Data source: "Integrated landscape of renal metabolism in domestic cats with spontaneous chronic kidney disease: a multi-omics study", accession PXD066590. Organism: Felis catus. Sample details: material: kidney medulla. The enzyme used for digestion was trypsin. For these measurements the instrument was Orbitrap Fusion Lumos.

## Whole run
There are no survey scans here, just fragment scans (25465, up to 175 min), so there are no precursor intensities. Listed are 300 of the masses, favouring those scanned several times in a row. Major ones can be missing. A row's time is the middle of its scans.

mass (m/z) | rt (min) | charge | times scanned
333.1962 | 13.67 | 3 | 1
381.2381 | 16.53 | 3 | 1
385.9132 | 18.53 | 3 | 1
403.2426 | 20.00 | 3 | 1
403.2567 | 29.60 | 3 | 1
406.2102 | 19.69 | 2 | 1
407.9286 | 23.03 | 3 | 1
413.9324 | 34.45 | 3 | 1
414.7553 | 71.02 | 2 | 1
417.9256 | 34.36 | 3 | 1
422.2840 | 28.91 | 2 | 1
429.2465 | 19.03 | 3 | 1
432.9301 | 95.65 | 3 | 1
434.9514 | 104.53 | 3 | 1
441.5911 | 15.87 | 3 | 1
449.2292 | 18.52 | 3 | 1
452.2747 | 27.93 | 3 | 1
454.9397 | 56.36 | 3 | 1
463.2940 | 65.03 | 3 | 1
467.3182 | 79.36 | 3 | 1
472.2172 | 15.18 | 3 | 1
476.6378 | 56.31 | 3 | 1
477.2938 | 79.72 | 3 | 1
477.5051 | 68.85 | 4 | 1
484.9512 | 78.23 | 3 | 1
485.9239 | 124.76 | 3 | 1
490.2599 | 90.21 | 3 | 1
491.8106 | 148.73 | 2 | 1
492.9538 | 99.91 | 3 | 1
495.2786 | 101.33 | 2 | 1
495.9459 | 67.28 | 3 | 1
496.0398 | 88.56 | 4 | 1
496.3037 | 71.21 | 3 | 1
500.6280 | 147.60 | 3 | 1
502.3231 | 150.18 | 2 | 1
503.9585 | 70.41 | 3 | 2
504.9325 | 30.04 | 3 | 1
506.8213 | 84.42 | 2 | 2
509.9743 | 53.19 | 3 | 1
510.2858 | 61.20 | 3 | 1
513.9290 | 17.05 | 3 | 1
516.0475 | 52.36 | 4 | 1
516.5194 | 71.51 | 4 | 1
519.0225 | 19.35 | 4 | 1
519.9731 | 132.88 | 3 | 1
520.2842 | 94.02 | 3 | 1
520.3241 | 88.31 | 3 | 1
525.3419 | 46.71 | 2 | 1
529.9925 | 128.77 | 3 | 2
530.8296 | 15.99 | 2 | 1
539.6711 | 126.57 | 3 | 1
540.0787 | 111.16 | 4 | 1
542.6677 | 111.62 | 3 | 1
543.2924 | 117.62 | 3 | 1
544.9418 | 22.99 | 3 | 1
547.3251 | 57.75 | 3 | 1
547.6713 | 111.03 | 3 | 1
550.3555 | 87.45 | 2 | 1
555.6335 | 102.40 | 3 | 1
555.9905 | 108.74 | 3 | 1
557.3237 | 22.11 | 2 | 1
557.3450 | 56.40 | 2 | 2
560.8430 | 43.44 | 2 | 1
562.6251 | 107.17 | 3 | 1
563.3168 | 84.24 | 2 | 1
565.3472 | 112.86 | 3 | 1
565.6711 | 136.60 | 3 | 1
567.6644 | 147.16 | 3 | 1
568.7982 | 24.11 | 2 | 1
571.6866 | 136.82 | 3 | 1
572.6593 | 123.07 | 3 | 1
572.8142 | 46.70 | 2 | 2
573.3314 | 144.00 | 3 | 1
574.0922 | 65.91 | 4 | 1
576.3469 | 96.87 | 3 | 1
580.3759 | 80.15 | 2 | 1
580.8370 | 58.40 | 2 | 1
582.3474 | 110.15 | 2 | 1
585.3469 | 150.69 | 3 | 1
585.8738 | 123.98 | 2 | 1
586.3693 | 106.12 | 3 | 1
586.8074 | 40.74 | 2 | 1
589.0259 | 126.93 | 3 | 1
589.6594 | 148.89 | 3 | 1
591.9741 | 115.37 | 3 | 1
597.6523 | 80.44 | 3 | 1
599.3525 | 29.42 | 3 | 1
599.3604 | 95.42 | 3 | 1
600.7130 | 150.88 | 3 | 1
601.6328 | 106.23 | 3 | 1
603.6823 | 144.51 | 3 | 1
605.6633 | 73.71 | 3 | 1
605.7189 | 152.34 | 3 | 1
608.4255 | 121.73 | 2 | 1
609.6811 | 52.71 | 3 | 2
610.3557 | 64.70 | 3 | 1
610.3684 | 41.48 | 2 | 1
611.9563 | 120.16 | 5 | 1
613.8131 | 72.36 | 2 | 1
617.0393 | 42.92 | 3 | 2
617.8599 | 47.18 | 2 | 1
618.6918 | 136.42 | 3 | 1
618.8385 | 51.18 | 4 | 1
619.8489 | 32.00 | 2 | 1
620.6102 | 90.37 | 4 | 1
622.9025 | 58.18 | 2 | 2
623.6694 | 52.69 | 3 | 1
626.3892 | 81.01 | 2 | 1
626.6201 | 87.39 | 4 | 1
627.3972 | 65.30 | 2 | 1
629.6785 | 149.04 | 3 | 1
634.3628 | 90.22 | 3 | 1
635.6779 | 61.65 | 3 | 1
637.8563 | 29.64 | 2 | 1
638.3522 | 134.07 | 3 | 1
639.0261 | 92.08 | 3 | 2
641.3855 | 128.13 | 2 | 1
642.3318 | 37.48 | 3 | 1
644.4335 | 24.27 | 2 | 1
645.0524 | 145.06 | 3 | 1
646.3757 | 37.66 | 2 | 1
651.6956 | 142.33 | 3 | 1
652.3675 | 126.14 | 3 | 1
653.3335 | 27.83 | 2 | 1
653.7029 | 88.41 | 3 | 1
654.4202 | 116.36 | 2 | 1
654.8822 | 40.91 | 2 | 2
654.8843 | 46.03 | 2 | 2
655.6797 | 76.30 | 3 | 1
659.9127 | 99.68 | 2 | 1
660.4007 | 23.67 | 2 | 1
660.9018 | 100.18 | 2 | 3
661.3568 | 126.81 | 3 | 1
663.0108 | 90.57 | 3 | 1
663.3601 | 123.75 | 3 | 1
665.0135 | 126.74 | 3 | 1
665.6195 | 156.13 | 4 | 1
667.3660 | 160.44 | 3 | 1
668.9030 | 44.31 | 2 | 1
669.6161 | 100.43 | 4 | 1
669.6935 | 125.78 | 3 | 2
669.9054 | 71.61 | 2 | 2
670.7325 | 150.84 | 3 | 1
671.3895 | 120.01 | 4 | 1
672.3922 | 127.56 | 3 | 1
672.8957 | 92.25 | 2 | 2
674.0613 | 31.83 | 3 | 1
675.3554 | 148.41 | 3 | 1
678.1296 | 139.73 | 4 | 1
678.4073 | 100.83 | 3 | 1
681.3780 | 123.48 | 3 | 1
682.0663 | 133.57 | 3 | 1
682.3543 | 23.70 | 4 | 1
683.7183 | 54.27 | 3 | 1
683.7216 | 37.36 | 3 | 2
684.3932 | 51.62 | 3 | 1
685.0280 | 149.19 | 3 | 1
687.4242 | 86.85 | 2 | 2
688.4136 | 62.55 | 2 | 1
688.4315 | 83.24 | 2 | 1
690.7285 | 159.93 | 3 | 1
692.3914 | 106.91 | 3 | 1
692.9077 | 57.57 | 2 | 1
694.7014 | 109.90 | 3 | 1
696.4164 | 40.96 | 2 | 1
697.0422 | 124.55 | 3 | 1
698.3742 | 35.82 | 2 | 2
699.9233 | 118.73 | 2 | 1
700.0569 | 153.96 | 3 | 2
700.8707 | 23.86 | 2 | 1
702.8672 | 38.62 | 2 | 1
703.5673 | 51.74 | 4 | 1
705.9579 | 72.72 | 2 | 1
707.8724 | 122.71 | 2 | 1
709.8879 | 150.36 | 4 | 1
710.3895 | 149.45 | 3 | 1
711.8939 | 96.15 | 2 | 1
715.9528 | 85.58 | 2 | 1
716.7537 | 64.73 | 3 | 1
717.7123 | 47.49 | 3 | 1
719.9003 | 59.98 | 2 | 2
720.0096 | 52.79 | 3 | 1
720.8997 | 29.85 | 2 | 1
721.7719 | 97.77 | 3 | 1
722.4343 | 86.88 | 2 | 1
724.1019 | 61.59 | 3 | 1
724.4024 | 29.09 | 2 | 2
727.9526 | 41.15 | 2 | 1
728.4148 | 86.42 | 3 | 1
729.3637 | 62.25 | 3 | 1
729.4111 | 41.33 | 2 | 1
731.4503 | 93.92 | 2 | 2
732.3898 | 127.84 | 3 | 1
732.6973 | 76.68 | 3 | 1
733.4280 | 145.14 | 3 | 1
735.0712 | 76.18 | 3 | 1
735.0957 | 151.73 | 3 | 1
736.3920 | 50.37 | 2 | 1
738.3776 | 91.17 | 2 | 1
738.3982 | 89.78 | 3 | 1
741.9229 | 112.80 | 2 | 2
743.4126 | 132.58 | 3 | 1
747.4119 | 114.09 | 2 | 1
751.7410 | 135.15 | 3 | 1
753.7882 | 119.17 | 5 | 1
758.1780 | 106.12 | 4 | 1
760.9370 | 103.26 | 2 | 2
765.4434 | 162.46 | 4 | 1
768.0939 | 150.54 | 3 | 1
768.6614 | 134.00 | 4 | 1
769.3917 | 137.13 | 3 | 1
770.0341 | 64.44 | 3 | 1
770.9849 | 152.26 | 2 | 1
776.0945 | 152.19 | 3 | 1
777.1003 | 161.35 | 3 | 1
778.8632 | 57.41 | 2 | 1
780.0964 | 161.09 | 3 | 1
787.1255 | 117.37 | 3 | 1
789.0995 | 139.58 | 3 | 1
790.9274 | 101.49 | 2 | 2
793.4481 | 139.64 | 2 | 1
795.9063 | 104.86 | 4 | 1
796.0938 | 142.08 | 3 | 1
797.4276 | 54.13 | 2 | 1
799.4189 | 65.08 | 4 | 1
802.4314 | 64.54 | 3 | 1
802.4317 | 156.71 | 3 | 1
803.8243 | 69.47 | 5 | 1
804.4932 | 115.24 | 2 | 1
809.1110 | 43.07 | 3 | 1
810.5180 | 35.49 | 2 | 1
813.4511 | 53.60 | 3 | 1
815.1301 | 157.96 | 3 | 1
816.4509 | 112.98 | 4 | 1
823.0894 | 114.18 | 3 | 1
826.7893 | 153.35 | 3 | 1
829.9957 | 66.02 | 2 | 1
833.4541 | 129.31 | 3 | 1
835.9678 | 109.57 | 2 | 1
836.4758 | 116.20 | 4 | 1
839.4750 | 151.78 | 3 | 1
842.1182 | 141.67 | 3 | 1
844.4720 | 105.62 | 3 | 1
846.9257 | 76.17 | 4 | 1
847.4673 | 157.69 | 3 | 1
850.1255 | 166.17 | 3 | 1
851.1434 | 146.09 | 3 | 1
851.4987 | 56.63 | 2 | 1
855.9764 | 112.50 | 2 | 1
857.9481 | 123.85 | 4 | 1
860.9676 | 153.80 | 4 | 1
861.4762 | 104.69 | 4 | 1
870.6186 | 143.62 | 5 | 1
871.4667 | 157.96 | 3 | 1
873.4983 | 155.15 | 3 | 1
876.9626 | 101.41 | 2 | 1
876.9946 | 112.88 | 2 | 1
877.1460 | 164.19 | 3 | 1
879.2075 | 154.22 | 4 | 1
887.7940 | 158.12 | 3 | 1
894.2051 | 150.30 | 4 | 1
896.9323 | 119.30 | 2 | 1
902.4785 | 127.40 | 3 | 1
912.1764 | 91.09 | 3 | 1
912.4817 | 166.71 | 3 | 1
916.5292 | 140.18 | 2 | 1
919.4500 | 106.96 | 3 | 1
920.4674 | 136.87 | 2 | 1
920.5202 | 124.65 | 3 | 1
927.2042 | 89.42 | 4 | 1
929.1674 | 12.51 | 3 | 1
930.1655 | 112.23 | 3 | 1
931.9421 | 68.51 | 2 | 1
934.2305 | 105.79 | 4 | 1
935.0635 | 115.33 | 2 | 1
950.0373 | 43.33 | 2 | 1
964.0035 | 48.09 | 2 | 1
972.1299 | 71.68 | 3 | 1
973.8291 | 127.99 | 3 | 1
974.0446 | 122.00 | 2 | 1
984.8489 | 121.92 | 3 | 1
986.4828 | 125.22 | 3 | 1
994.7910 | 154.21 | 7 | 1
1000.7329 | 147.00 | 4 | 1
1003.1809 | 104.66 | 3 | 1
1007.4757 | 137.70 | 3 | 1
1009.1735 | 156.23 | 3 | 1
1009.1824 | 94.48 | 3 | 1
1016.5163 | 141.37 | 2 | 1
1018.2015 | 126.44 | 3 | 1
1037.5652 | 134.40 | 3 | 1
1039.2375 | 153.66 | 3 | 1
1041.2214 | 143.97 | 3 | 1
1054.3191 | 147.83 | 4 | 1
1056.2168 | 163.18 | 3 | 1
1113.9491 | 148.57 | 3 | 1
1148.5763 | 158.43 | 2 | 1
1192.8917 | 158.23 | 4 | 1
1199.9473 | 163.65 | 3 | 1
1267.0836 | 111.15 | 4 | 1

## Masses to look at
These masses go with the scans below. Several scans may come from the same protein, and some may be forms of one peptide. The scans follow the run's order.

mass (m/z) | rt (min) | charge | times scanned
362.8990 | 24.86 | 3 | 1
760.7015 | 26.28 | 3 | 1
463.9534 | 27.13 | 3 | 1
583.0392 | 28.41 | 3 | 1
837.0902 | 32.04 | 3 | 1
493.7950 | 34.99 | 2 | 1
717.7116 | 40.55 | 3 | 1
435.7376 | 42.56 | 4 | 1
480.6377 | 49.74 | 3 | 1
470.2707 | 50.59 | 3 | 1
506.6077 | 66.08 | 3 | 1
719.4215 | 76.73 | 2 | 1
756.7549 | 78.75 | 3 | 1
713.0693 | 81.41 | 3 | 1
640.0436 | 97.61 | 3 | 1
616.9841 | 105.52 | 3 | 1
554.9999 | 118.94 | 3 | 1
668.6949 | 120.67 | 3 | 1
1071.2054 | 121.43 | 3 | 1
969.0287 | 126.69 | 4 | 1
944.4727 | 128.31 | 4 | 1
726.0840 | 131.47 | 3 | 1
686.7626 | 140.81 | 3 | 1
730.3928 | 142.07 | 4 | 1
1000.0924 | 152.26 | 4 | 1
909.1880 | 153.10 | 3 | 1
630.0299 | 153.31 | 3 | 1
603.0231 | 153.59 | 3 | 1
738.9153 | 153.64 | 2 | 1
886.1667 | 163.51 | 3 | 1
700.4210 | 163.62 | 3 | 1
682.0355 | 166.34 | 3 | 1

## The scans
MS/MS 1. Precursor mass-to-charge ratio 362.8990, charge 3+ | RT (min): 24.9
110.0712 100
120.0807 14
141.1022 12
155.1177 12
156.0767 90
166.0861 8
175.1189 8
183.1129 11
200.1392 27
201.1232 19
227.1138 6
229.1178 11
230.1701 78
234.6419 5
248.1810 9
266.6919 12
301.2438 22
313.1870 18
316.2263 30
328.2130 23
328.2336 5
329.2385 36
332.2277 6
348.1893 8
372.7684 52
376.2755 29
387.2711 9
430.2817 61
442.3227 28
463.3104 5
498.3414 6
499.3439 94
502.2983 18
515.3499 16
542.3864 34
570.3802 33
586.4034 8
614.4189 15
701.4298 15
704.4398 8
Best match: unidentified

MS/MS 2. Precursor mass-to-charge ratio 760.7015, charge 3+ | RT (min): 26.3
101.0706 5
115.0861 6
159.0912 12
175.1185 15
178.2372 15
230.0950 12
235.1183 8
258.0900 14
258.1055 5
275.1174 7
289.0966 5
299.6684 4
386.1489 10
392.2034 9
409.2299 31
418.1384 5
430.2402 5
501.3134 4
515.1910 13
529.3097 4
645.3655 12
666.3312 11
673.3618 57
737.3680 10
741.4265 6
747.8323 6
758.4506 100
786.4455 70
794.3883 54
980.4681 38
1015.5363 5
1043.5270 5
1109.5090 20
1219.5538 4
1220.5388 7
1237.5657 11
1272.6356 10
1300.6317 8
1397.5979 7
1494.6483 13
Best match: RATTVSGIPC(cam)QEWGAQEPHR, very high, 99%
From: Plasminogen (PLG, A0ABI7ZLQ3)
Labelled peaks: 758.4506 is a8+, 786.4455 is b8+, 673.3618 is b7+, 794.3883 is y7+, 980.4681 is y8+, 409.2299 is y3+, 1109.5090 is y9+, 175.1185 is y1+, 258.0900 is internal-PC(cam), 515.1910 is internal-PC(cam)QE, 1494.6483 is y12+, 230.0950 is internal-PC(cam)-CO, 159.0912 is Imm-W, 645.3655 is a7+, 1237.5657 is y10+, 666.3312 is y5+, 386.1489 is internal-PC(cam)Q, 1272.6356 is a12+, 737.3680 is y6+, 392.2034 is y3-NH3+, 1300.6317 is b12+, 235.1183 is internal-PH, 1220.5388 is y10-NH3+, 1397.5979 is y11+, 747.8323 is y12++, 418.1384 is internal-C(cam)QE, 289.0966 is internal-C(cam)Q, 1043.5270 is b10+, 101.0706 is Imm-Q, 1015.5363 is a10+, 430.2402 is b4+, 258.1055 is internal-QE, 299.6684 is b6-H2O++, 501.3134 is a5+, 1219.5538 is y10-H2O+, 529.3097 is b5+

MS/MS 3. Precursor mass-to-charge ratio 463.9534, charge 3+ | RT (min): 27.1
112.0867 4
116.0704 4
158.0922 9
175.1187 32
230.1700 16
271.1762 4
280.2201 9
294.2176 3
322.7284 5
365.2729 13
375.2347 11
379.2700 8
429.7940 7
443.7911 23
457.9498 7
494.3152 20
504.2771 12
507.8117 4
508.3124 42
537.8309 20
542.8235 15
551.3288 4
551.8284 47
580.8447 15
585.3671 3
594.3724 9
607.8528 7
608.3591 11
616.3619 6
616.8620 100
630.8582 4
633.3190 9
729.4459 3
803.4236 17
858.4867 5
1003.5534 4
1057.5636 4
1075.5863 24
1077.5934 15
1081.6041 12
Best match: (tmt)-K(tmt)GIEESLR, very high, 99%
From: 3-hydroxyacyl-CoA dehydrogenase (HADH, A0ABI7YC58)
Labelled peaks: 551.8284 is b6++, 508.3124 is b5++, 175.1187 is y1+, 443.7911 is b4++, 803.4236 is y7+, 230.1700 is intact tag, 542.8235 is b6-H2O++, 504.2771 is y4+, 375.2347 is y3+, 633.3190 is y5+, 158.0922 is y1-NH3+, 379.2700 is b3++, 457.9498 is p-H2O+++, 322.7284 is b2++, 271.1762 is y2-NH3+, 112.0867 is Imm-R-NH3, 294.2176 is b1++

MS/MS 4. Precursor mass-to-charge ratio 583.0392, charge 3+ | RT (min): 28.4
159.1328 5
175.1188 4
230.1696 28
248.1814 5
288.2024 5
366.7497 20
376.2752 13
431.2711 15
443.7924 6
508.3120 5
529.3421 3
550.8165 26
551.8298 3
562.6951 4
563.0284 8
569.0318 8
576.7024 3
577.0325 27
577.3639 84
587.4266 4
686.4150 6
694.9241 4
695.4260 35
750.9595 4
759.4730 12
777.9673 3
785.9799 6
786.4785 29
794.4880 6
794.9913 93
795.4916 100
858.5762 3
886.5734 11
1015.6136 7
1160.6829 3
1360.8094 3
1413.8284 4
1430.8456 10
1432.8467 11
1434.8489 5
Against scan 3, the neutral mass is about 357.26 Da heavier. Recurring here: that scan's b4++, b5++ and b6++. Shifted by that mass: scan 3's y7+ to 1160.6829 (y8+ here).
Best match: (tmt)-K(tmt)GIEESLRK(tmt), very high, 99%
From: 3-hydroxyacyl-CoA dehydrogenase (HADH, A0ABI7YC58)
Labelled peaks: 577.3639 is p-NH3+++, 230.1696 is intact tag, 577.0325 is p-H2O+++, 366.7497 is y4++, 431.2711 is y5++, 376.2752 is y1+, 886.5734 is b4+, 1015.6136 is b5+, 443.7924 is b4++, 686.4150 is b8++, 508.3120 is b5++, 587.4266 is b1+, 1160.6829 is y8+, 551.8298 is b6++, 858.5762 is a4+

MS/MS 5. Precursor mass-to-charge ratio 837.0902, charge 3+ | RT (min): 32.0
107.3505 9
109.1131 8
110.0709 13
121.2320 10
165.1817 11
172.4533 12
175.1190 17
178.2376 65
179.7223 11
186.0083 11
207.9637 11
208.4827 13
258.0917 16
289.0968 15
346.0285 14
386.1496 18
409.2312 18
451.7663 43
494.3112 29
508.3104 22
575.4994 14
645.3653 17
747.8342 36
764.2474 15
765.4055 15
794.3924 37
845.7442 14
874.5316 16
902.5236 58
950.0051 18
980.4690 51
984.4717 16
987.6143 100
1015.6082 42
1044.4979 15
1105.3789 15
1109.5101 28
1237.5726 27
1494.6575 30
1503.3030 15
Relative to scan 2, the neutral mass is about 229.17 Da heavier. Recurring here: scan 2's y1+, y3+, y7+, y8+, y9+, y10+, y12+ and y12++. Moved by the same mass: scan 2's b7+ to 902.5236, b8+ to 1015.6082.
Best match: (tmt)-RATTVSGIPC(cam)QEWGAQEPHR, high, 90%
From: Plasminogen (PLG, A0ABI7ZLQ3)
Labelled peaks: 987.6143 is a8+, 902.5236 is b7+, 980.4690 is y8+, 451.7663 is b7++, 1015.6082 is b8+, 794.3924 is y7+, 747.8342 is y12++, 1494.6575 is y12+, 1109.5101 is y9+, 1237.5726 is y10+, 508.3104 is b8++, 409.2312 is y3+, 386.1496 is internal-PC(cam)Q, 175.1190 is y1+, 258.0917 is internal-PC(cam), 874.5316 is a7+, 289.0968 is internal-C(cam)Q, 765.4055 is b12++, 110.0709 is Imm-H

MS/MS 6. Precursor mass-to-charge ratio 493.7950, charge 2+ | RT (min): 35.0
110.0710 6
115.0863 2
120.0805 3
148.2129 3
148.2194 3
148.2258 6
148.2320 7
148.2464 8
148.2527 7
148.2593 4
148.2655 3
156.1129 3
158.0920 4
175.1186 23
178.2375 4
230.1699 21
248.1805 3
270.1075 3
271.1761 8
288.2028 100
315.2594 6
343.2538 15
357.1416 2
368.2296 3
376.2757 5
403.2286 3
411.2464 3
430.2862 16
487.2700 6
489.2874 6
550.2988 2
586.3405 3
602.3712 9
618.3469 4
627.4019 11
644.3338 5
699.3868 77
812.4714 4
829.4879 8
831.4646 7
Best match: (tmt)-LSPGDIR, high, 90%
From: Matrilysin (MMP7, P55032)
Labelled peaks: 288.2028 is y2+, 699.3868 is b5+, 175.1186 is y1+, 230.1699 is intact tag, 430.2862 is b2+, 343.2538 is b1+, 271.1761 is y2-NH3+, 315.2594 is a1+, 644.3338 is y6+, 158.0920 is y1-NH3+, 812.4714 is b6+, 403.2286 is y3+, 270.1075 is internal-PGD, 357.1416 is internal-SPGD

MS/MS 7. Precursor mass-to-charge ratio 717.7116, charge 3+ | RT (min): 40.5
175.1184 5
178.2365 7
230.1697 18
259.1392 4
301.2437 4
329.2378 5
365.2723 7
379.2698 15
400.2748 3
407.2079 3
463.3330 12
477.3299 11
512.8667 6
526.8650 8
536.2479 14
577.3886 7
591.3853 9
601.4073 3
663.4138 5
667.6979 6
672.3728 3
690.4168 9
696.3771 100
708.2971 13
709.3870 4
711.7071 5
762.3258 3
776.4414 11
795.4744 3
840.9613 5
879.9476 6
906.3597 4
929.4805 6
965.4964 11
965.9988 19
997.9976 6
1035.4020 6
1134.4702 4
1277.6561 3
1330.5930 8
Best match: (tmt)-VAK(tmt)PVVEM(ox)DGDEMTR, very high, 99%
From: Isocitrate dehydrogenase [NADP] (IDH2, A0ABI7YM89)
Labelled peaks: 696.3771 is p-CH4SO+++, 230.1697 is intact tag, 379.2698 is b3++, 536.2479 is y4+, 708.2971 is y6+, 477.3299 is b5++, 591.3853 is b7++, 526.8650 is b6++, 1330.5930 is y12-CH4SO+, 1035.4020 is y9-CH4SO+, 929.4805 is b13-H2O++, 175.1184 is y1+, 329.2378 is b1+, 711.7071 is p-H2O+++, 1134.4702 is y10-CH4SO+, 906.3597 is y8-CH4SO+, 301.2437 is a1+, 259.1392 is y2-NH3+, 400.2748 is b2+, 407.2079 is y3+

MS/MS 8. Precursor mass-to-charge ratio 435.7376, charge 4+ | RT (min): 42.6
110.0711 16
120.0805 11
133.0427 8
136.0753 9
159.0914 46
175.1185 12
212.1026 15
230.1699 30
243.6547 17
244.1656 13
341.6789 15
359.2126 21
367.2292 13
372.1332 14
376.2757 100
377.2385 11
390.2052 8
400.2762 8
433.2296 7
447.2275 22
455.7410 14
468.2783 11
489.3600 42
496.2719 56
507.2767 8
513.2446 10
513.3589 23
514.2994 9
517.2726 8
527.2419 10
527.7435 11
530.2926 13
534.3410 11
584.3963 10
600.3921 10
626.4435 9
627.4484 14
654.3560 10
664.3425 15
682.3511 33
Best match: (tmt)-EHWPNC(cam)PTIK(tmt), very high, 99%
From: Cathepsin B (CTSB, A0ABI7WT34)
Labelled peaks: 376.2757 is y1+, 496.2719 is b2+, 159.0914 is Imm-W, 489.3600 is y2+, 682.3511 is b3+, 230.1699 is intact tag, 447.2275 is b5++, 359.2126 is b1+, 110.0711 is Imm-H, 341.6789 is b3++, 212.1026 is internal-PN, 664.3425 is b3-H2O+, 372.1332 is internal-PNC(cam), 468.2783 is a2+, 527.7435 is b6++ M+1, 527.2419 is b6++, 654.3560 is a3+, 133.0427 is Imm-C(cam), 390.2052 is b4++

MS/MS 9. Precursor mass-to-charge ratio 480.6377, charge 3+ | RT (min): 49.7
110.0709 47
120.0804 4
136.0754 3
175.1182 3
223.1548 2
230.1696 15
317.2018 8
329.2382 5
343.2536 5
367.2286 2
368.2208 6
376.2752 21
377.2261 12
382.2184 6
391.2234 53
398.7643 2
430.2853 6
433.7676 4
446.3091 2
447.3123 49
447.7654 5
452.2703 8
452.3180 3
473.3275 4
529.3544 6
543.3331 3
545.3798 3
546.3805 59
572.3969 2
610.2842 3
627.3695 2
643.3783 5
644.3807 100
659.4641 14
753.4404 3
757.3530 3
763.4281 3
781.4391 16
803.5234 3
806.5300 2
Best match: (tmt)-VTVDHLVAK(tmt), very high, 99%
From: Matrilysin (MMP7, P55032)
Labelled peaks: 644.3807 is b4+, 546.3805 is y3+, 391.2234 is b5++, 447.3123 is y2+, 110.0709 is Imm-H, 376.2752 is y1+, 781.4391 is b5+, 230.1696 is intact tag, 659.4641 is y4+, 529.3544 is b3+, 430.2853 is b2+, 382.2184 is b5-H2O++, 447.7654 is b6++, 329.2382 is b1+, 763.4281 is b5-H2O+, 753.4404 is a5+, 398.7643 is y5++

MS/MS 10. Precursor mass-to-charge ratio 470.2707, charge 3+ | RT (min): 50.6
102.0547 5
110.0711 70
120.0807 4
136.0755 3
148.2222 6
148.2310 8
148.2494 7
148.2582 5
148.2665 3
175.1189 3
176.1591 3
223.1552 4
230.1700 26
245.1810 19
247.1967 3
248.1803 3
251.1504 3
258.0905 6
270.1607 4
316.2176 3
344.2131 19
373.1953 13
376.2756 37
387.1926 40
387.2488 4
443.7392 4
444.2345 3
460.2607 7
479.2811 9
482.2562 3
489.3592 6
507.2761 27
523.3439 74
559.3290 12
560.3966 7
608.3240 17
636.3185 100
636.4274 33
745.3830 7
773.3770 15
Best match: (tmt)-NYEHLFK(tmt), very high, 99%
From: Presequence translocase associated motor 16 (PAM16, A0ABI7WI40)
Labelled peaks: 636.3185 is b3+, 523.3439 is y2+, 110.0711 is Imm-H, 387.1926 is b4++, 376.2756 is y1+, 636.4274 is y3+, 507.2761 is b2+, 230.1700 is intact tag, 344.2131 is b1+, 608.3240 is a3+, 773.3770 is b4+, 479.2811 is a2+, 745.3830 is a4+, 102.0547 is Imm-E, 387.2488 is y4++, 443.7392 is b5++, 120.0807 is Imm-F, 223.1552 is internal-HL-CO, 316.2176 is a1+, 136.0755 is Imm-Y, 251.1504 is internal-HL

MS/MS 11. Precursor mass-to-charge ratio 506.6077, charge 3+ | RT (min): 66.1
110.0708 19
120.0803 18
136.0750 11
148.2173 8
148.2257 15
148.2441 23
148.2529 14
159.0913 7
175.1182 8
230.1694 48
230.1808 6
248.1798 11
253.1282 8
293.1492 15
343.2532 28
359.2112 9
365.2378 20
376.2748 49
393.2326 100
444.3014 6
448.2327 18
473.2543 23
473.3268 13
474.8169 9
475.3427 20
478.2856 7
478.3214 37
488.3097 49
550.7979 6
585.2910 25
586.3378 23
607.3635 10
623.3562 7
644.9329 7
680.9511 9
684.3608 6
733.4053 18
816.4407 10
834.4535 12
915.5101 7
Best match: (tmt)-QDLFTVHMAAR, very high, 99%
From: V-type proton ATPase subunit H (ATP6V1H, A0ABI7XEG8)
Labelled peaks: 230.1694 is intact tag, 585.2910 is y5+, 586.3378 is b3+, 473.2543 is b2+, 110.0708 is Imm-H, 120.0803 is Imm-F, 733.4053 is b4+, 448.2327 is y4+, 293.1492 is y5++, 834.4535 is b5+, 816.4407 is b5-H2O+, 175.1182 is y1+, 915.5101 is b6-H2O+, 684.3608 is y6+

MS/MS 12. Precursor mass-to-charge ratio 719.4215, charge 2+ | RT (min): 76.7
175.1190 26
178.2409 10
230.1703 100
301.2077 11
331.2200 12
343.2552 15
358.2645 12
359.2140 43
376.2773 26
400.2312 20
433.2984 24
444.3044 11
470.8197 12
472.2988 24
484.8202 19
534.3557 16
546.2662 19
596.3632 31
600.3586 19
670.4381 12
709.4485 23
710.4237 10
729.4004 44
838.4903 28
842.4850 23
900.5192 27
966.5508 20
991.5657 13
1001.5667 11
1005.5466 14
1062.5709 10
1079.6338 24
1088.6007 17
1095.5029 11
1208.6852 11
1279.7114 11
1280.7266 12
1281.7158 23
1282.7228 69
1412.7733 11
Best match: (tmt)-EIQELYGK(tmt), very high, 99%
From: Matrilysin (MMP7, P55032)
Labelled peaks: 230.1703 is intact tag, 729.4004 is b4+, 359.2140 is b1+, 596.3632 is y3+, 838.4903 is y5+, 376.2773 is y1+, 433.2984 is y2+, 1079.6338 is y7+, 472.2988 is b2+, 842.4850 is b5+, 709.4485 is y4+, 966.5508 is y6+, 600.3586 is b3+, 1005.5466 is b6+, 358.2645 is y1-H2O+, 331.2200 is a1+, 444.3044 is a2+, 710.4237 is p-H2O++, 1062.5709 is b7+

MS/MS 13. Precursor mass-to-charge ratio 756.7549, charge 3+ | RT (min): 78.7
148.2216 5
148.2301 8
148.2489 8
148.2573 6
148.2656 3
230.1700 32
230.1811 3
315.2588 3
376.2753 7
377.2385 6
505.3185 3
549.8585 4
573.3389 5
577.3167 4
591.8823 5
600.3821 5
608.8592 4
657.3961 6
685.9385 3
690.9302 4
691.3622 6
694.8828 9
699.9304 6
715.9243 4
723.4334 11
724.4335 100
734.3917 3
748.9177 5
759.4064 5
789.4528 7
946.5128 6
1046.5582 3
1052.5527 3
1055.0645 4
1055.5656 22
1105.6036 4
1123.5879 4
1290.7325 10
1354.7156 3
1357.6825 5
Best match: (tmt)-FAENPK(tmt)AGDEFVEK(tmt), very high, 99%
From: 3-hydroxyacyl-CoA dehydrogenase (HADH, A0ABI7YC58)
Labelled peaks: 230.1700 is intact tag, 694.8828 is b9++, 789.4528 is y10++, 376.2753 is y1+, 691.3622 is b4+, 946.5128 is y13++, 377.2385 is b1+, 573.3389 is b6++, 759.4064 is b10++, 1123.5879 is y8+, 577.3167 is b3+, 608.8592 is b7++, 1052.5527 is y7+, 505.3185 is y2+

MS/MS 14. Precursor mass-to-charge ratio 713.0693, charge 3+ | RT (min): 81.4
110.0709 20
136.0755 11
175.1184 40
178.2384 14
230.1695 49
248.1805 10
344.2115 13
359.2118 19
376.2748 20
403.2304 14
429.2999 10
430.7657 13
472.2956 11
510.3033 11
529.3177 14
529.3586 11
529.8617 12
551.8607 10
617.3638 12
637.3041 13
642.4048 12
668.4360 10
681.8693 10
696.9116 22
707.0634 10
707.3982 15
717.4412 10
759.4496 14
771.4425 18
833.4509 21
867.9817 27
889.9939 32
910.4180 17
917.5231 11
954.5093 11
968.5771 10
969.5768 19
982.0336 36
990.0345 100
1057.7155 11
Best match: (tmt)-ELGLETYK(tmt)VNEVER, very high, 99%
From: Amine oxidase (MAOB, A0ABI7VS46)
Labelled peaks: 230.1695 is intact tag, 175.1184 is y1+, 982.0336 is b13++, 889.9939 is y13++, 867.9817 is b11++, 696.9116 is b8++, 833.4509 is y12++, 359.2118 is b1+, 771.4425 is b5+, 707.3982 is p-NH3+++, 403.2304 is y3+, 529.3177 is b3+, 642.4048 is b4+, 472.2956 is b2+, 917.5231 is b12++, 136.0755 is Imm-Y, 707.0634 is p-H2O+++

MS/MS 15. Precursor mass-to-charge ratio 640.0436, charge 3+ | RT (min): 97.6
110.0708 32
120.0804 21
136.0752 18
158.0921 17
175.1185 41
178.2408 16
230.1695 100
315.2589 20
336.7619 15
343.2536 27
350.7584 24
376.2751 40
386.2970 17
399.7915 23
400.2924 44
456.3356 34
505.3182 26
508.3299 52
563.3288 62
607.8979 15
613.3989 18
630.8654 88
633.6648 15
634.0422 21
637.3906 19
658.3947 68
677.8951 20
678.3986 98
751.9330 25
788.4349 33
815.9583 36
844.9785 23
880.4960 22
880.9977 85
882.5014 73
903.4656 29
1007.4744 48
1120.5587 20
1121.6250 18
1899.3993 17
Best match: (tmt)-LLSDK(tmt)PQDFQIR, very high, 99%
From: C2 domain-containing protein (DYSF, A0ABI7XT33)
Labelled peaks: 230.1695 is intact tag, 678.3986 is b8++, 630.8654 is y8++, 658.3947 is b4+, 563.3288 is y4+, 508.3299 is b5++, 175.1185 is y1+, 815.9583 is b10++, 456.3356 is b2+, 788.4349 is y11++, 903.4656 is y7+, 343.2536 is b1+, 751.9330 is b9++, 634.0422 is p-H2O+++, 120.0804 is Imm-F, 315.2589 is a1+, 158.0921 is y1-NH3+

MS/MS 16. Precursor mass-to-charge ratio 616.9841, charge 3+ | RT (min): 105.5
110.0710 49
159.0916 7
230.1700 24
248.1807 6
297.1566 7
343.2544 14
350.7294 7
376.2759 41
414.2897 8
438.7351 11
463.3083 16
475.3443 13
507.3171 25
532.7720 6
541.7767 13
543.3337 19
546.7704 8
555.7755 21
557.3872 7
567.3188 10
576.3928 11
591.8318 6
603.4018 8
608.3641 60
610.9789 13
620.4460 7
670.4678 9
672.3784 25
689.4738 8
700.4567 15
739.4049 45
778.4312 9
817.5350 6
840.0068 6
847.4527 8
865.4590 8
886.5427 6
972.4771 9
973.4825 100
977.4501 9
Best match: (tmt)-LAEEWDHMTMK(tmt), very high, 99%
From: Amine oxidase (MAOB, A0ABI7VS46)
Labelled peaks: 973.4825 is b6+, 608.3641 is y3+, 110.0710 is Imm-H, 739.4049 is y4+, 376.2759 is y1+, 672.3784 is b4+, 507.3171 is y2+, 230.1700 is intact tag, 555.7755 is b7++, 543.3337 is b3+, 343.2544 is b1+, 610.9789 is p-H2O+++, 438.7351 is y5++, 414.2897 is b2+, 546.7704 is b7-H2O++, 159.0916 is Imm-W

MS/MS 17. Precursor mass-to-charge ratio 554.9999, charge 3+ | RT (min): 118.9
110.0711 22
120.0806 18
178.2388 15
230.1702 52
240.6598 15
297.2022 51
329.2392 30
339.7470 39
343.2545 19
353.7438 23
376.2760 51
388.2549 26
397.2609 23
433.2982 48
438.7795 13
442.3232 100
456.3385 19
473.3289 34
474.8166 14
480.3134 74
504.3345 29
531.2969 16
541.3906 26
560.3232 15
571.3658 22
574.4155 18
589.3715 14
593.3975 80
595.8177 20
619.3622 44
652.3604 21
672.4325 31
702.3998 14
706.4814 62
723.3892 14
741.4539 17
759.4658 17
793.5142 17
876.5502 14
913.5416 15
Best match: (tmt)-VIVMSATLDAGK(tmt), very high, 99%
From: RNA helicase (DHX15, A0ABI7YXM1)
Labelled peaks: 442.3232 is b2+, 230.1702 is intact tag, 376.2760 is y1+, 433.2982 is y2+, 619.3622 is y4+, 672.4325 is b4+, 329.2392 is b1+, 504.3345 is y3+, 541.3906 is b3+, 759.4658 is b5+, 741.4539 is b5-H2O+, 913.5416 is b7-H2O+

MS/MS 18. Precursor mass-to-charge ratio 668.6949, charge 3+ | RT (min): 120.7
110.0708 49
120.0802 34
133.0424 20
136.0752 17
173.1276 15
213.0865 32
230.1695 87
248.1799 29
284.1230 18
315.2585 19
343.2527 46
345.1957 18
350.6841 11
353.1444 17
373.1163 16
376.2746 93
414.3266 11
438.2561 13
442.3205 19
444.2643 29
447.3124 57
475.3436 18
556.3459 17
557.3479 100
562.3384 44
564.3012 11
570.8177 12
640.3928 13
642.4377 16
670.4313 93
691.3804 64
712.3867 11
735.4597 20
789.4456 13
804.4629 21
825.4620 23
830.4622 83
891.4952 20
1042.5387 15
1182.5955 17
Best match: (tmt)-DVLIC(cam)PDASLEDAK(tmt), very high, 99%
From: DJ-1/PfpI domain-containing protein (PARK7, A0ABI7ZWL6)
Labelled peaks: 557.3479 is b3+, 670.4313 is b4+, 376.2746 is y1+, 230.1695 is intact tag, 830.4622 is b5+, 691.3804 is y4+, 447.3124 is y2+, 562.3384 is y3+, 213.0865 is internal-PD, 444.2643 is b2+, 804.4629 is y5+, 133.0424 is Imm-C(cam), 891.4952 is y6+, 345.1957 is b1+, 284.1230 is internal-PDA, 1182.5955 is b9-H2O+, 642.4377 is a4+, 373.1163 is internal-C(cam)PD, 1042.5387 is b7+

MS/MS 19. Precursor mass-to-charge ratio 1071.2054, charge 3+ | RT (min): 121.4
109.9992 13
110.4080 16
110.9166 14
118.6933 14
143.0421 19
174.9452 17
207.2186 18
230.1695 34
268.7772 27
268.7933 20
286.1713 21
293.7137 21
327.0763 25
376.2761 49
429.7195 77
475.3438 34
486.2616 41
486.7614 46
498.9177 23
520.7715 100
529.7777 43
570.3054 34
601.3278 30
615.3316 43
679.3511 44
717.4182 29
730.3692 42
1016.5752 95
Best match: unidentified

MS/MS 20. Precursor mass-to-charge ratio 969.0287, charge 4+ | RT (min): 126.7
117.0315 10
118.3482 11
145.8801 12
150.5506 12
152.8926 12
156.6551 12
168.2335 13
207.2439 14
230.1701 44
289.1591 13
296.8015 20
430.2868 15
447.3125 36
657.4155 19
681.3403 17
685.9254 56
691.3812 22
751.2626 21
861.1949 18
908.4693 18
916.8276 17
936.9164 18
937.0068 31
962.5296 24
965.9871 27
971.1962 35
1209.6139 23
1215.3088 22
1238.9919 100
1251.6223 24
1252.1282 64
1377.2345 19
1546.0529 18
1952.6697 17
Best match: (tmt)-VTVAGLAGK(tmt)DPVQC(cam)SRDVLIC(cam)PDASLEDAK(tmt) picked at isotope +1, low, 60%; alternatively other, low, 40%
From: DJ-1/PfpI domain-containing protein (PARK7, A0ABI7ZWL6), if the peptide is right
Labelled peaks: 1252.1282 is y20++ M+1, 685.9254 is b10++, 230.1701 is intact tag, 447.3125 is y2+, 1251.6223 is y20++, 962.5296 is y7+, 691.3812 is y4+, 657.4155 is b5+, 430.2868 is b2+

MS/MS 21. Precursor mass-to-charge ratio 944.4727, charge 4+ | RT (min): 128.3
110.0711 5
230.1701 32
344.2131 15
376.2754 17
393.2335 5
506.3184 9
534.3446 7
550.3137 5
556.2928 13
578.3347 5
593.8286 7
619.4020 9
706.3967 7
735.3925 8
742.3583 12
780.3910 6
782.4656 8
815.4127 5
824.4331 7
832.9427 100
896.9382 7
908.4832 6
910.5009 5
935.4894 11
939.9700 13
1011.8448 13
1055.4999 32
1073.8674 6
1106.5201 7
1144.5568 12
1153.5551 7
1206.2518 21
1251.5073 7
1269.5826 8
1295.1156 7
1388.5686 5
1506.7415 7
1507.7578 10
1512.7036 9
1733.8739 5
Best match: (tmt)-NPDADK(tmt)SPWC(cam)YTTDPSVRWEFC(cam)NLK(tmt) picked at isotope +1, high, 90%
From: Plasminogen (PLG, A0ABI7ZLQ3)
Labelled peaks: 832.9427 is y11++, 1055.4999 is b14++, 230.1701 is intact tag, 376.2754 is y1+, 344.2131 is b1+, 556.2928 is b3+, 939.9700 is p-NH3++++, 742.3583 is b5+, 1507.7578 is y20-H2O++, 735.3925 is b9++, 593.8286 is b7++, 896.9382 is b11++, 824.4331 is y11-NH3++, 910.5009 is y5+, 815.4127 is b10++, 550.3137 is b6++

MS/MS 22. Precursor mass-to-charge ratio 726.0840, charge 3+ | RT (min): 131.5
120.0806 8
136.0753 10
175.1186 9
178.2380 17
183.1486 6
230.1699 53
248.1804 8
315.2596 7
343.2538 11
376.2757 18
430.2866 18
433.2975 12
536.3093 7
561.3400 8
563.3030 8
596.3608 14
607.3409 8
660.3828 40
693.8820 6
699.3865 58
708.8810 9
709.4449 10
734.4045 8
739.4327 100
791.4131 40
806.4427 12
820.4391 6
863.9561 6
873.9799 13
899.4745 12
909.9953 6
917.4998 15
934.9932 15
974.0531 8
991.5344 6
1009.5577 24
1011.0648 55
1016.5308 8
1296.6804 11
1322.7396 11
Relative to scan 12, the neutral mass is about 738.40 Da heavier. Recurring here: scan 12's y1+, y2+, y3+ and y4+.
Best match: (tmt)-LSPGDIREIQELYGK(tmt), very high, 99%
From: Matrilysin (MMP7, P55032)
Labelled peaks: 739.4327 is y10++, 699.3865 is b5+, 230.1699 is intact tag, 376.2757 is y1+, 430.2866 is b2+, 917.4998 is y14++, 596.3608 is y3+, 873.9799 is y13++, 433.2975 is y2+, 343.2538 is b1+, 136.0753 is Imm-Y, 709.4449 is y4+, 734.4045 is b11++, 315.2596 is a1+

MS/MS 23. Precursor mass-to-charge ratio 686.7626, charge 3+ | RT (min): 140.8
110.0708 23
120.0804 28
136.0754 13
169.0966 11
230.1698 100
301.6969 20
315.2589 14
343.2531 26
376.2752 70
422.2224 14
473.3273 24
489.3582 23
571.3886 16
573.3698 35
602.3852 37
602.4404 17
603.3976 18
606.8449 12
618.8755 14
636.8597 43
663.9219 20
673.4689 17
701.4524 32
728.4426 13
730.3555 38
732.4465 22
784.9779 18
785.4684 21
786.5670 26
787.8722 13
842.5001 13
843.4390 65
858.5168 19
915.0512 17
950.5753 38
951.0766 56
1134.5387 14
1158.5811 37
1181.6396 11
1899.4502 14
Best match: (tmt)-LFLEPTRADIALLK(tmt), very high, 99%
From: Plasminogen (PLG, A0ABI7ZLQ3)
Labelled peaks: 230.1698 is intact tag, 376.2752 is y1+, 636.8597 is b9++, 120.0804 is Imm-F, 786.5670 is y5+, 343.2531 is b1+, 489.3582 is y2+, 732.4465 is b4+, 785.4684 is b12++, 663.9219 is y10++, 858.5168 is y13++, 784.9779 is y12++, 603.3976 is b3+, 602.4404 is y3+, 673.4689 is y4+, 315.2589 is a1+, 728.4426 is y11++

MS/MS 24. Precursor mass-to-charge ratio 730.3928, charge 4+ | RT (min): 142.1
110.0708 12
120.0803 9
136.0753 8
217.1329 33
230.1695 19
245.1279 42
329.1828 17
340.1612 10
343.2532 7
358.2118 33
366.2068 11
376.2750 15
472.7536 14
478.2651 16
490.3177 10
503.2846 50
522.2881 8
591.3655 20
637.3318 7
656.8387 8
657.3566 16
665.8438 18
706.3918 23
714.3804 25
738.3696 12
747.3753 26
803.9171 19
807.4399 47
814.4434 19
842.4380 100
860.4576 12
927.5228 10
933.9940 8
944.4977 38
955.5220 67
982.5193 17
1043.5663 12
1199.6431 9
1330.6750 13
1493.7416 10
Best match: (tmt)-LC(cam)PGGQLPFLLYGTEVHTDTNK(tmt), very high, 99%
From: Chloride intracellular channel protein (CLIC1, A0ABI7Y7D5)
Labelled peaks: 842.4380 is b6+, 955.5220 is b7+, 503.2846 is b2+, 807.4399 is y5+, 245.1279 is internal-PF, 944.4977 is y6+, 217.1329 is internal-PF-CO, 358.2118 is internal-LPF, 747.3753 is y11++, 714.3804 is b5+, 706.3918 is y4+, 591.3655 is y3+, 230.1695 is intact tag, 814.4434 is a6+, 803.9171 is y12++, 665.8438 is y10++, 982.5193 is y15++, 657.3566 is b4+, 376.2750 is y1+, 472.7536 is y6++, 1330.6750 is y10+, 110.0708 is Imm-H, 1043.5663 is y7+, 738.3696 is y11-H2O++, 860.4576 is y13++, 927.5228 is a7+, 1493.7416 is y11+, 490.3177 is y2+, 340.1612 is internal-PGGQ, 1199.6431 is b9+, 120.0803 is Imm-F, 933.9940 is y14++, 136.0753 is Imm-Y, 656.8387 is y10-H2O++, 522.2881 is y7++, 343.2532 is b1+, 637.3318 is y9++

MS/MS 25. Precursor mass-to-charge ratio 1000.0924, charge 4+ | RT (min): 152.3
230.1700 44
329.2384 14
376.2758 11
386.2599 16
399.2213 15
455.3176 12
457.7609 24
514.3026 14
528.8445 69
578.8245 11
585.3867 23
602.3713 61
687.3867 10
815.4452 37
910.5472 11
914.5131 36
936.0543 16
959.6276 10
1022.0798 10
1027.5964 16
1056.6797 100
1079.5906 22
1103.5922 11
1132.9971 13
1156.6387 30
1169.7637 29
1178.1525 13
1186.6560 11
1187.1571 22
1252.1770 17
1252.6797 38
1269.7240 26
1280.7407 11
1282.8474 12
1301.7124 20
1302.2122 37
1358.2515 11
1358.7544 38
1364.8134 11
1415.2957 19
Best match: (tmt)-VAEGTQVLELPFK(tmt)GDDITMVLILPK(tmt)PEK(tmt), very high, 99%
From: Serpin family C member 1 (SERPINC1, A0ABI7WBH0)
Labelled peaks: 1056.6797 is y5+, 528.8445 is y5++, 602.3713 is y3+, 230.1700 is intact tag, 1252.6797 is b19++ M+1, 815.4452 is b6+, 1302.2122 is b20++ M+1, 914.5131 is b7+, 1156.6387 is b9+, 1169.7637 is y6+, 1269.7240 is b10+, 585.3867 is y6++, 1079.5906 is b16++, 1187.1571 is b18++ M+1, 1301.7124 is b20++, 1252.1770 is b19++, 1027.5964 is b8+, 936.0543 is b13++, 329.2384 is b1+, 1178.1525 is b18-NH3++, 455.3176 is internal-PK(tmt), 1282.8474 is y7+, 1358.2515 is b21++, 376.2758 is y1+, 1186.6560 is b18++, 1364.8134 is y18++, 1022.0798 is b15++, 959.6276 is y4+, 687.3867 is b5+

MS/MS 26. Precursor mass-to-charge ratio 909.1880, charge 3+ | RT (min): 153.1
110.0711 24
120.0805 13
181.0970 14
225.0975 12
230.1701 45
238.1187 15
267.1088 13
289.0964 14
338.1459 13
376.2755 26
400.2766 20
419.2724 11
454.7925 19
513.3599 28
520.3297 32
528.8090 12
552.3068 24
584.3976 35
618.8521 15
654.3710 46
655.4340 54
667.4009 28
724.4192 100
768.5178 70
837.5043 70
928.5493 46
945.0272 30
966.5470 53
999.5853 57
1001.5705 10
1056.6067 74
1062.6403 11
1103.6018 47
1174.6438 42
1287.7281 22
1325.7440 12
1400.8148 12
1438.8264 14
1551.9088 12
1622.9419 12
Best match: (tmt)-GLIAAIC(cam)AGPTALLAHEIGFGSK(tmt), very high, 99%
From: DJ-1/PfpI domain-containing protein (PARK7, A0ABI7ZWL6)
Labelled peaks: 724.4192 is y5+, 1056.6067 is b9+, 768.5178 is b6+, 837.5043 is y6+, 999.5853 is b8+, 655.4340 is b5+, 966.5470 is y7+, 1103.6018 is y8+, 928.5493 is b7+, 230.1701 is intact tag, 1174.6438 is y9+, 584.3976 is b4+, 520.3297 is y3+, 945.0272 is b17++, 513.3599 is b3+, 667.4009 is y4+, 376.2755 is y1+, 110.0711 is Imm-H, 552.3068 is y8++, 1287.7281 is y10+, 400.2766 is b2+, 289.0964 is internal-C(cam)AG, 1438.8264 is b13+, 120.0805 is Imm-F, 267.1088 is internal-HE, 338.1459 is internal-AHE, 1622.9419 is b15+, 1551.9088 is b14+, 1400.8148 is y11+, 1325.7440 is b12+, 1001.5705 is b18++

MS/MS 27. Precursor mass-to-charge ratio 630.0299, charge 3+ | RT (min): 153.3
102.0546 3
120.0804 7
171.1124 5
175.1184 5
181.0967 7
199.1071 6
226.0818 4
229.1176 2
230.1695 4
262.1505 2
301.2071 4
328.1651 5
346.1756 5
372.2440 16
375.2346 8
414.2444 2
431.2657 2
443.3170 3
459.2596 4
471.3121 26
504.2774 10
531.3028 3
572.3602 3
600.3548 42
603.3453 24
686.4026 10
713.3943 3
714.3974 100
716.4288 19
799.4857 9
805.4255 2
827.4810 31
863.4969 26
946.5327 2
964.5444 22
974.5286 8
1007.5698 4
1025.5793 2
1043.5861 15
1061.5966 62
Best match: (tmt)-AAVENLPTFLVELSR, very high, 99%
From: Importin N-terminal domain-containing protein (KPNB1, A0ABI7XTL7)
Labelled peaks: 714.3974 is b5+, 1061.5966 is y9+, 600.3548 is b4+, 827.4810 is b6+, 863.4969 is y7+, 471.3121 is b3+, 603.3453 is y5+, 964.5444 is y8+, 716.4288 is y6+, 372.2440 is b2+, 1043.5861 is y9-H2O+, 686.4026 is a5+, 504.2774 is y4+, 799.4857 is a6+, 375.2346 is y3+, 120.0804 is Imm-F, 181.0967 is internal-PT-H2O, 199.1071 is internal-PT, 171.1124 is internal-AV, 346.1756 is internal-PTF, 175.1184 is y1+, 328.1651 is internal-PTF-H2O, 301.2071 is b1+, 230.1695 is intact tag, 459.2596 is internal-LPTF, 1007.5698 is b8-H2O+, 443.3170 is a3+, 531.3028 is y9++, 572.3602 is a4+, 102.0546 is Imm-E, 262.1505 is y2+, 229.1176 is internal-VE, 946.5327 is y8-H2O+, 1025.5793 is b8+

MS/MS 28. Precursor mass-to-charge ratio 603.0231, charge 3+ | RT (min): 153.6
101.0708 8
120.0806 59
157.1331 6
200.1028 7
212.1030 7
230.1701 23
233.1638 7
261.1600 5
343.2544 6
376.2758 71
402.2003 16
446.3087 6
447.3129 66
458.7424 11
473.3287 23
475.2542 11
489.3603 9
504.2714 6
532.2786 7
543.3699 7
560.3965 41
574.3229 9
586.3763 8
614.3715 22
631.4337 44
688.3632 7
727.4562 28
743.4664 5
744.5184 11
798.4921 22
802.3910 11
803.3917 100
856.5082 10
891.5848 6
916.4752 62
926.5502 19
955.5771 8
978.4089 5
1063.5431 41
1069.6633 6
Best match: (tmt)-MNVNDLFLAIAK(tmt), very high, 99%
From: RAB5B, member RAS oncogene family (RAB5B, A0ABI7ZJK2)
Labelled peaks: 803.3917 is b5+, 376.2758 is y1+, 447.3129 is y2+, 916.4752 is b6+, 120.0806 is Imm-F, 631.4337 is y4+, 560.3965 is y3+, 1063.5431 is b7+, 230.1701 is intact tag, 475.2542 is b2+, 744.5184 is y5+, 574.3229 is b3+, 688.3632 is b4+, 543.3699 is y3-NH3+, 233.1638 is internal-LF-CO, 891.5848 is y6+, 261.1600 is internal-LF

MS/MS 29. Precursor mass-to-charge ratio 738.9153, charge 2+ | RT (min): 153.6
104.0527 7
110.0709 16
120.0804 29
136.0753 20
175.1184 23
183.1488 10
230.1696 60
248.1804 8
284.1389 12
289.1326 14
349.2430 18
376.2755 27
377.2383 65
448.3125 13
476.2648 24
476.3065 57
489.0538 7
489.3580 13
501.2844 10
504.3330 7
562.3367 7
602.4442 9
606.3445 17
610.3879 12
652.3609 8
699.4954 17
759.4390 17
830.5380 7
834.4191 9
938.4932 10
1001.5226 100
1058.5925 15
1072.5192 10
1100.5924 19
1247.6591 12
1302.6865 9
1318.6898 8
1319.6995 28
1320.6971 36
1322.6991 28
Best match: (tmt)-FVPWIEGIMR, very high, 99%
From: Plasminogen (PLG, A0ABI7ZLQ3)
Labelled peaks: 1001.5226 is y8+, 377.2383 is b1+, 230.1696 is intact tag, 476.3065 is b2+, 120.0804 is Imm-F, 476.2648 is y4+, 175.1184 is y1+, 1100.5924 is y9+, 349.2430 is a1+, 759.4390 is b4+, 1058.5925 is b7+, 289.1326 is y2-NH3+, 448.3125 is a2+, 284.1389 is internal-PW, 104.0527 is Imm-M

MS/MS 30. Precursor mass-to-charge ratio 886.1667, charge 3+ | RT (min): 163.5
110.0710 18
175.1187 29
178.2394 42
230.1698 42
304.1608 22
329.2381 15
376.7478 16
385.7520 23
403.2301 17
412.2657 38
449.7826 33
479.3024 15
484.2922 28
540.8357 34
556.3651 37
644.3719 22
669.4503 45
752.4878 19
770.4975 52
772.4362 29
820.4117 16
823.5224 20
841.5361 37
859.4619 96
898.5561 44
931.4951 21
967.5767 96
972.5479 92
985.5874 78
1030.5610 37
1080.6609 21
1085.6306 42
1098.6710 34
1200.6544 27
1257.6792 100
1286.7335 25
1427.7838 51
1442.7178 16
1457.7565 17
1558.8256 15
Best match: (tmt)-VQVLTAGSLMGLGDIISQQLVER, very high, 99%
From: Mitochondrial inner membrane protein Mpv17 (MPV17, A0ABI7X6P1)
Labelled peaks: 1257.6792 is y11+, 859.4619 is y7+, 967.5767 is b8-H2O+, 972.5479 is y8+, 985.5874 is b8+, 770.4975 is b5+, 1427.7838 is y13+, 669.4503 is b4+, 898.5561 is b7+, 230.1698 is intact tag, 1085.6306 is y9+, 841.5361 is b6+, 556.3651 is b3+, 1098.6710 is b9+, 175.1187 is y1+, 772.4362 is y6+, 1200.6544 is y10+, 1286.7335 is b11+, 644.3719 is y5+, 304.1608 is y2+, 1080.6609 is b9-H2O+, 823.5224 is b6-H2O+, 752.4878 is b5-H2O+, 403.2301 is y3+, 329.2381 is b1+, 1558.8256 is y14+

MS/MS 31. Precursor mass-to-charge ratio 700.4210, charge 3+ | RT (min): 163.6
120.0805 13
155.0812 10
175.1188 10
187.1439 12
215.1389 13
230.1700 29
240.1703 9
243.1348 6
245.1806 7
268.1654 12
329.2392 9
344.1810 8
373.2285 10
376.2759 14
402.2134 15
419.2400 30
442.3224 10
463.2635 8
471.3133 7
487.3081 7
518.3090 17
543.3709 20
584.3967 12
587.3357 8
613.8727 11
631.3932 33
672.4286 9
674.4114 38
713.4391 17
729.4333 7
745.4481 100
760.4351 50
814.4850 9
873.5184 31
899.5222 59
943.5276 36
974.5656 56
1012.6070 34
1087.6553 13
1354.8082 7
Best match: (tmt)-VLTMAPGLITLEIVPFR, very high, 99%
From: Uncharacterized protein (PAPSS1, A0ABI7ZHP6)
Labelled peaks: 745.4481 is b5+, 899.5222 is b7+, 974.5656 is y8+, 760.4351 is y6+, 674.4114 is b4+, 1012.6070 is b8+, 631.3932 is y5+, 873.5184 is y7+, 419.2400 is y3+, 230.1700 is intact tag, 543.3709 is b3+, 518.3090 is y4+, 402.2134 is y3-NH3+, 120.0805 is Imm-F, 1087.6553 is y9+, 215.1389 is internal-LT, 268.1654 is internal-PGL, 187.1439 is internal-LT-CO, 175.1188 is y1+, 155.0812 is internal-PG, 442.3224 is b2+, 329.2392 is b1+, 344.1810 is internal-TLE, 1354.8082 is y12+, 243.1348 is internal-LE

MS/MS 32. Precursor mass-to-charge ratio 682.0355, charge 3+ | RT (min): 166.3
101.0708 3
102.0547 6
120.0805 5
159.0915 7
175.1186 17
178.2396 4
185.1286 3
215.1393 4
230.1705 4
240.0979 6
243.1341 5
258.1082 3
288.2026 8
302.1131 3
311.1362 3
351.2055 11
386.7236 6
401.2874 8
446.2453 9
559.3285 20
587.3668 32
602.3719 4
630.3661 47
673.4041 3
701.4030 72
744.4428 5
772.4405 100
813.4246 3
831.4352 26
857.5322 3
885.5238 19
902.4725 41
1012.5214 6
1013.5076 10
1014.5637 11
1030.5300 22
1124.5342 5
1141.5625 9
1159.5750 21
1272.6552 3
Best match: (tmt)-SELAAALEQAEDWLLR, very high, 99%
From: C2 domain-containing protein (DYSF, A0ABI7XT33)
Labelled peaks: 772.4405 is b6+, 701.4030 is b5+, 630.3661 is b4+, 902.4725 is y7+, 587.3668 is y4+, 831.4352 is y6+, 1030.5300 is y8+, 1159.5750 is y9+, 559.3285 is b3+, 885.5238 is b7+, 175.1186 is y1+, 1014.5637 is b8+, 1013.5076 is y8-NH3+, 446.2453 is b2+, 1141.5625 is y9-H2O+, 401.2874 is y3+, 288.2026 is y2+, 159.0915 is Imm-W, 102.0547 is Imm-E, 1012.5214 is y8-H2O+, 240.0979 is internal-EQ-H2O, 744.4428 is a6+, 243.1341 is internal-EL, 602.3719 is a4+, 215.1393 is internal-EL-CO, 230.1705 is intact tag, 258.1082 is internal-EQ, 673.4041 is a5+, 1272.6552 is y10+, 185.1286 is internal-LA, 857.5322 is a7+, 302.1131 is internal-DW, 813.4246 is y6-H2O+, 101.0708 is Imm-Q

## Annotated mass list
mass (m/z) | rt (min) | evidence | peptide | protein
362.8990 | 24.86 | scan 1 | unknown | -
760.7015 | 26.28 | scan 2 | RATTVSGIPC(cam)QEWGAQEPHR | PLG
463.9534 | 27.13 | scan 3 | (tmt)-K(tmt)GIEESLR | HADH
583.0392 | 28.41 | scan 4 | (tmt)-K(tmt)GIEESLRK(tmt) | HADH
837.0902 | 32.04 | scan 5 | (tmt)-RATTVSGIPC(cam)QEWGAQEPHR | PLG
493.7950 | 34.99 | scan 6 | (tmt)-LSPGDIR | MMP7
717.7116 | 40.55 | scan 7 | (tmt)-VAK(tmt)PVVEM(ox)DGDEMTR | IDH2
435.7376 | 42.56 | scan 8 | (tmt)-EHWPNC(cam)PTIK(tmt) | CTSB
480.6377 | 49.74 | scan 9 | (tmt)-VTVDHLVAK(tmt) | MMP7
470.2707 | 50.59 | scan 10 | (tmt)-NYEHLFK(tmt) | PAM16
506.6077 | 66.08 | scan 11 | (tmt)-QDLFTVHMAAR | ATP6V1H
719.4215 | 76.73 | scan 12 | (tmt)-EIQELYGK(tmt) | MMP7
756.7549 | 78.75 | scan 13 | (tmt)-FAENPK(tmt)AGDEFVEK(tmt) | HADH
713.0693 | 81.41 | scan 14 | (tmt)-ELGLETYK(tmt)VNEVER | MAOB
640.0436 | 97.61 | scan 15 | (tmt)-LLSDK(tmt)PQDFQIR | DYSF
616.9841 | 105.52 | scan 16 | (tmt)-LAEEWDHMTMK(tmt) | MAOB
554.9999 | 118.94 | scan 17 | (tmt)-VIVMSATLDAGK(tmt) | DHX15
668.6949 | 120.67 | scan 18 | (tmt)-DVLIC(cam)PDASLEDAK(tmt) | PARK7
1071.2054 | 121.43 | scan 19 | unknown | -
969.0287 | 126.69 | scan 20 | (tmt)-VTVAGLAGK(tmt)DPVQC(cam)SRDVLIC(cam)PDASLEDAK(tmt) picked at isotope +1 (uncertain) | PARK7, if the peptide is right
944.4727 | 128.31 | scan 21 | (tmt)-NPDADK(tmt)SPWC(cam)YTTDPSVRWEFC(cam)NLK(tmt) picked at isotope +1 | PLG
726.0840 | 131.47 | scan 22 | (tmt)-LSPGDIREIQELYGK(tmt) | MMP7
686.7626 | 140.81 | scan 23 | (tmt)-LFLEPTRADIALLK(tmt) | PLG
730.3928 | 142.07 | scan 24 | (tmt)-LC(cam)PGGQLPFLLYGTEVHTDTNK(tmt) | CLIC1
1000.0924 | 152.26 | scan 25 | (tmt)-VAEGTQVLELPFK(tmt)GDDITMVLILPK(tmt)PEK(tmt) | SERPINC1
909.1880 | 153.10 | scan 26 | (tmt)-GLIAAIC(cam)AGPTALLAHEIGFGSK(tmt) | PARK7
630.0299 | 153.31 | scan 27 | (tmt)-AAVENLPTFLVELSR | KPNB1
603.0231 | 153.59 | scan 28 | (tmt)-MNVNDLFLAIAK(tmt) | RAB5B
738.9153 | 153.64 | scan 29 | (tmt)-FVPWIEGIMR | PLG
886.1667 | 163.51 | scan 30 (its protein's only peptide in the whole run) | (tmt)-VQVLTAGSLMGLGDIISQQLVER | MPV17 (rests on one peptide)
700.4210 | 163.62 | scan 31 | (tmt)-VLTMAPGLITLEIVPFR | PAPSS1
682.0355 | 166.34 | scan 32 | (tmt)-SELAAALEQAEDWLLR | DYSF

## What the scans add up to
- Scans 2, 5, 21, 23 and 29: 4 peptides of Plasminogen (PLG, A0ABI7ZLQ3). These scans cover residues 430-454, 495-514, 659-672 and 801-810 of its 812 residues.
- Scans 3, 4 and 13: 3 peptides of 3-hydroxyacyl-CoA dehydrogenase (HADH, A0ABI7YC58). These scans cover residues 68-76 and 82-95 of its 314 residues.
- Scans 6, 9, 12 and 22: 4 peptides of Matrilysin (MMP7, P55032). These scans cover residues 118-126 and 241-255 of its 262 residues.
- Scans 14 and 16: 2 peptides of Amine oxidase (MAOB, A0ABI7VS46). These scans cover residues 76-89 and 141-151 of its 522 residues.
- Scans 15 and 32: 2 peptides of C2 domain-containing protein (DYSF, A0ABI7XT33). These scans cover residues 246-257 and 783-798 of its 2121 residues.
- Scans 18 and 26: 2 peptides of DJ-1/PfpI domain-containing protein (PARK7, A0ABI7ZWL6). These scans cover residues 49-62 and 80-102 of its 169 residues. Scan 20 may belong here too.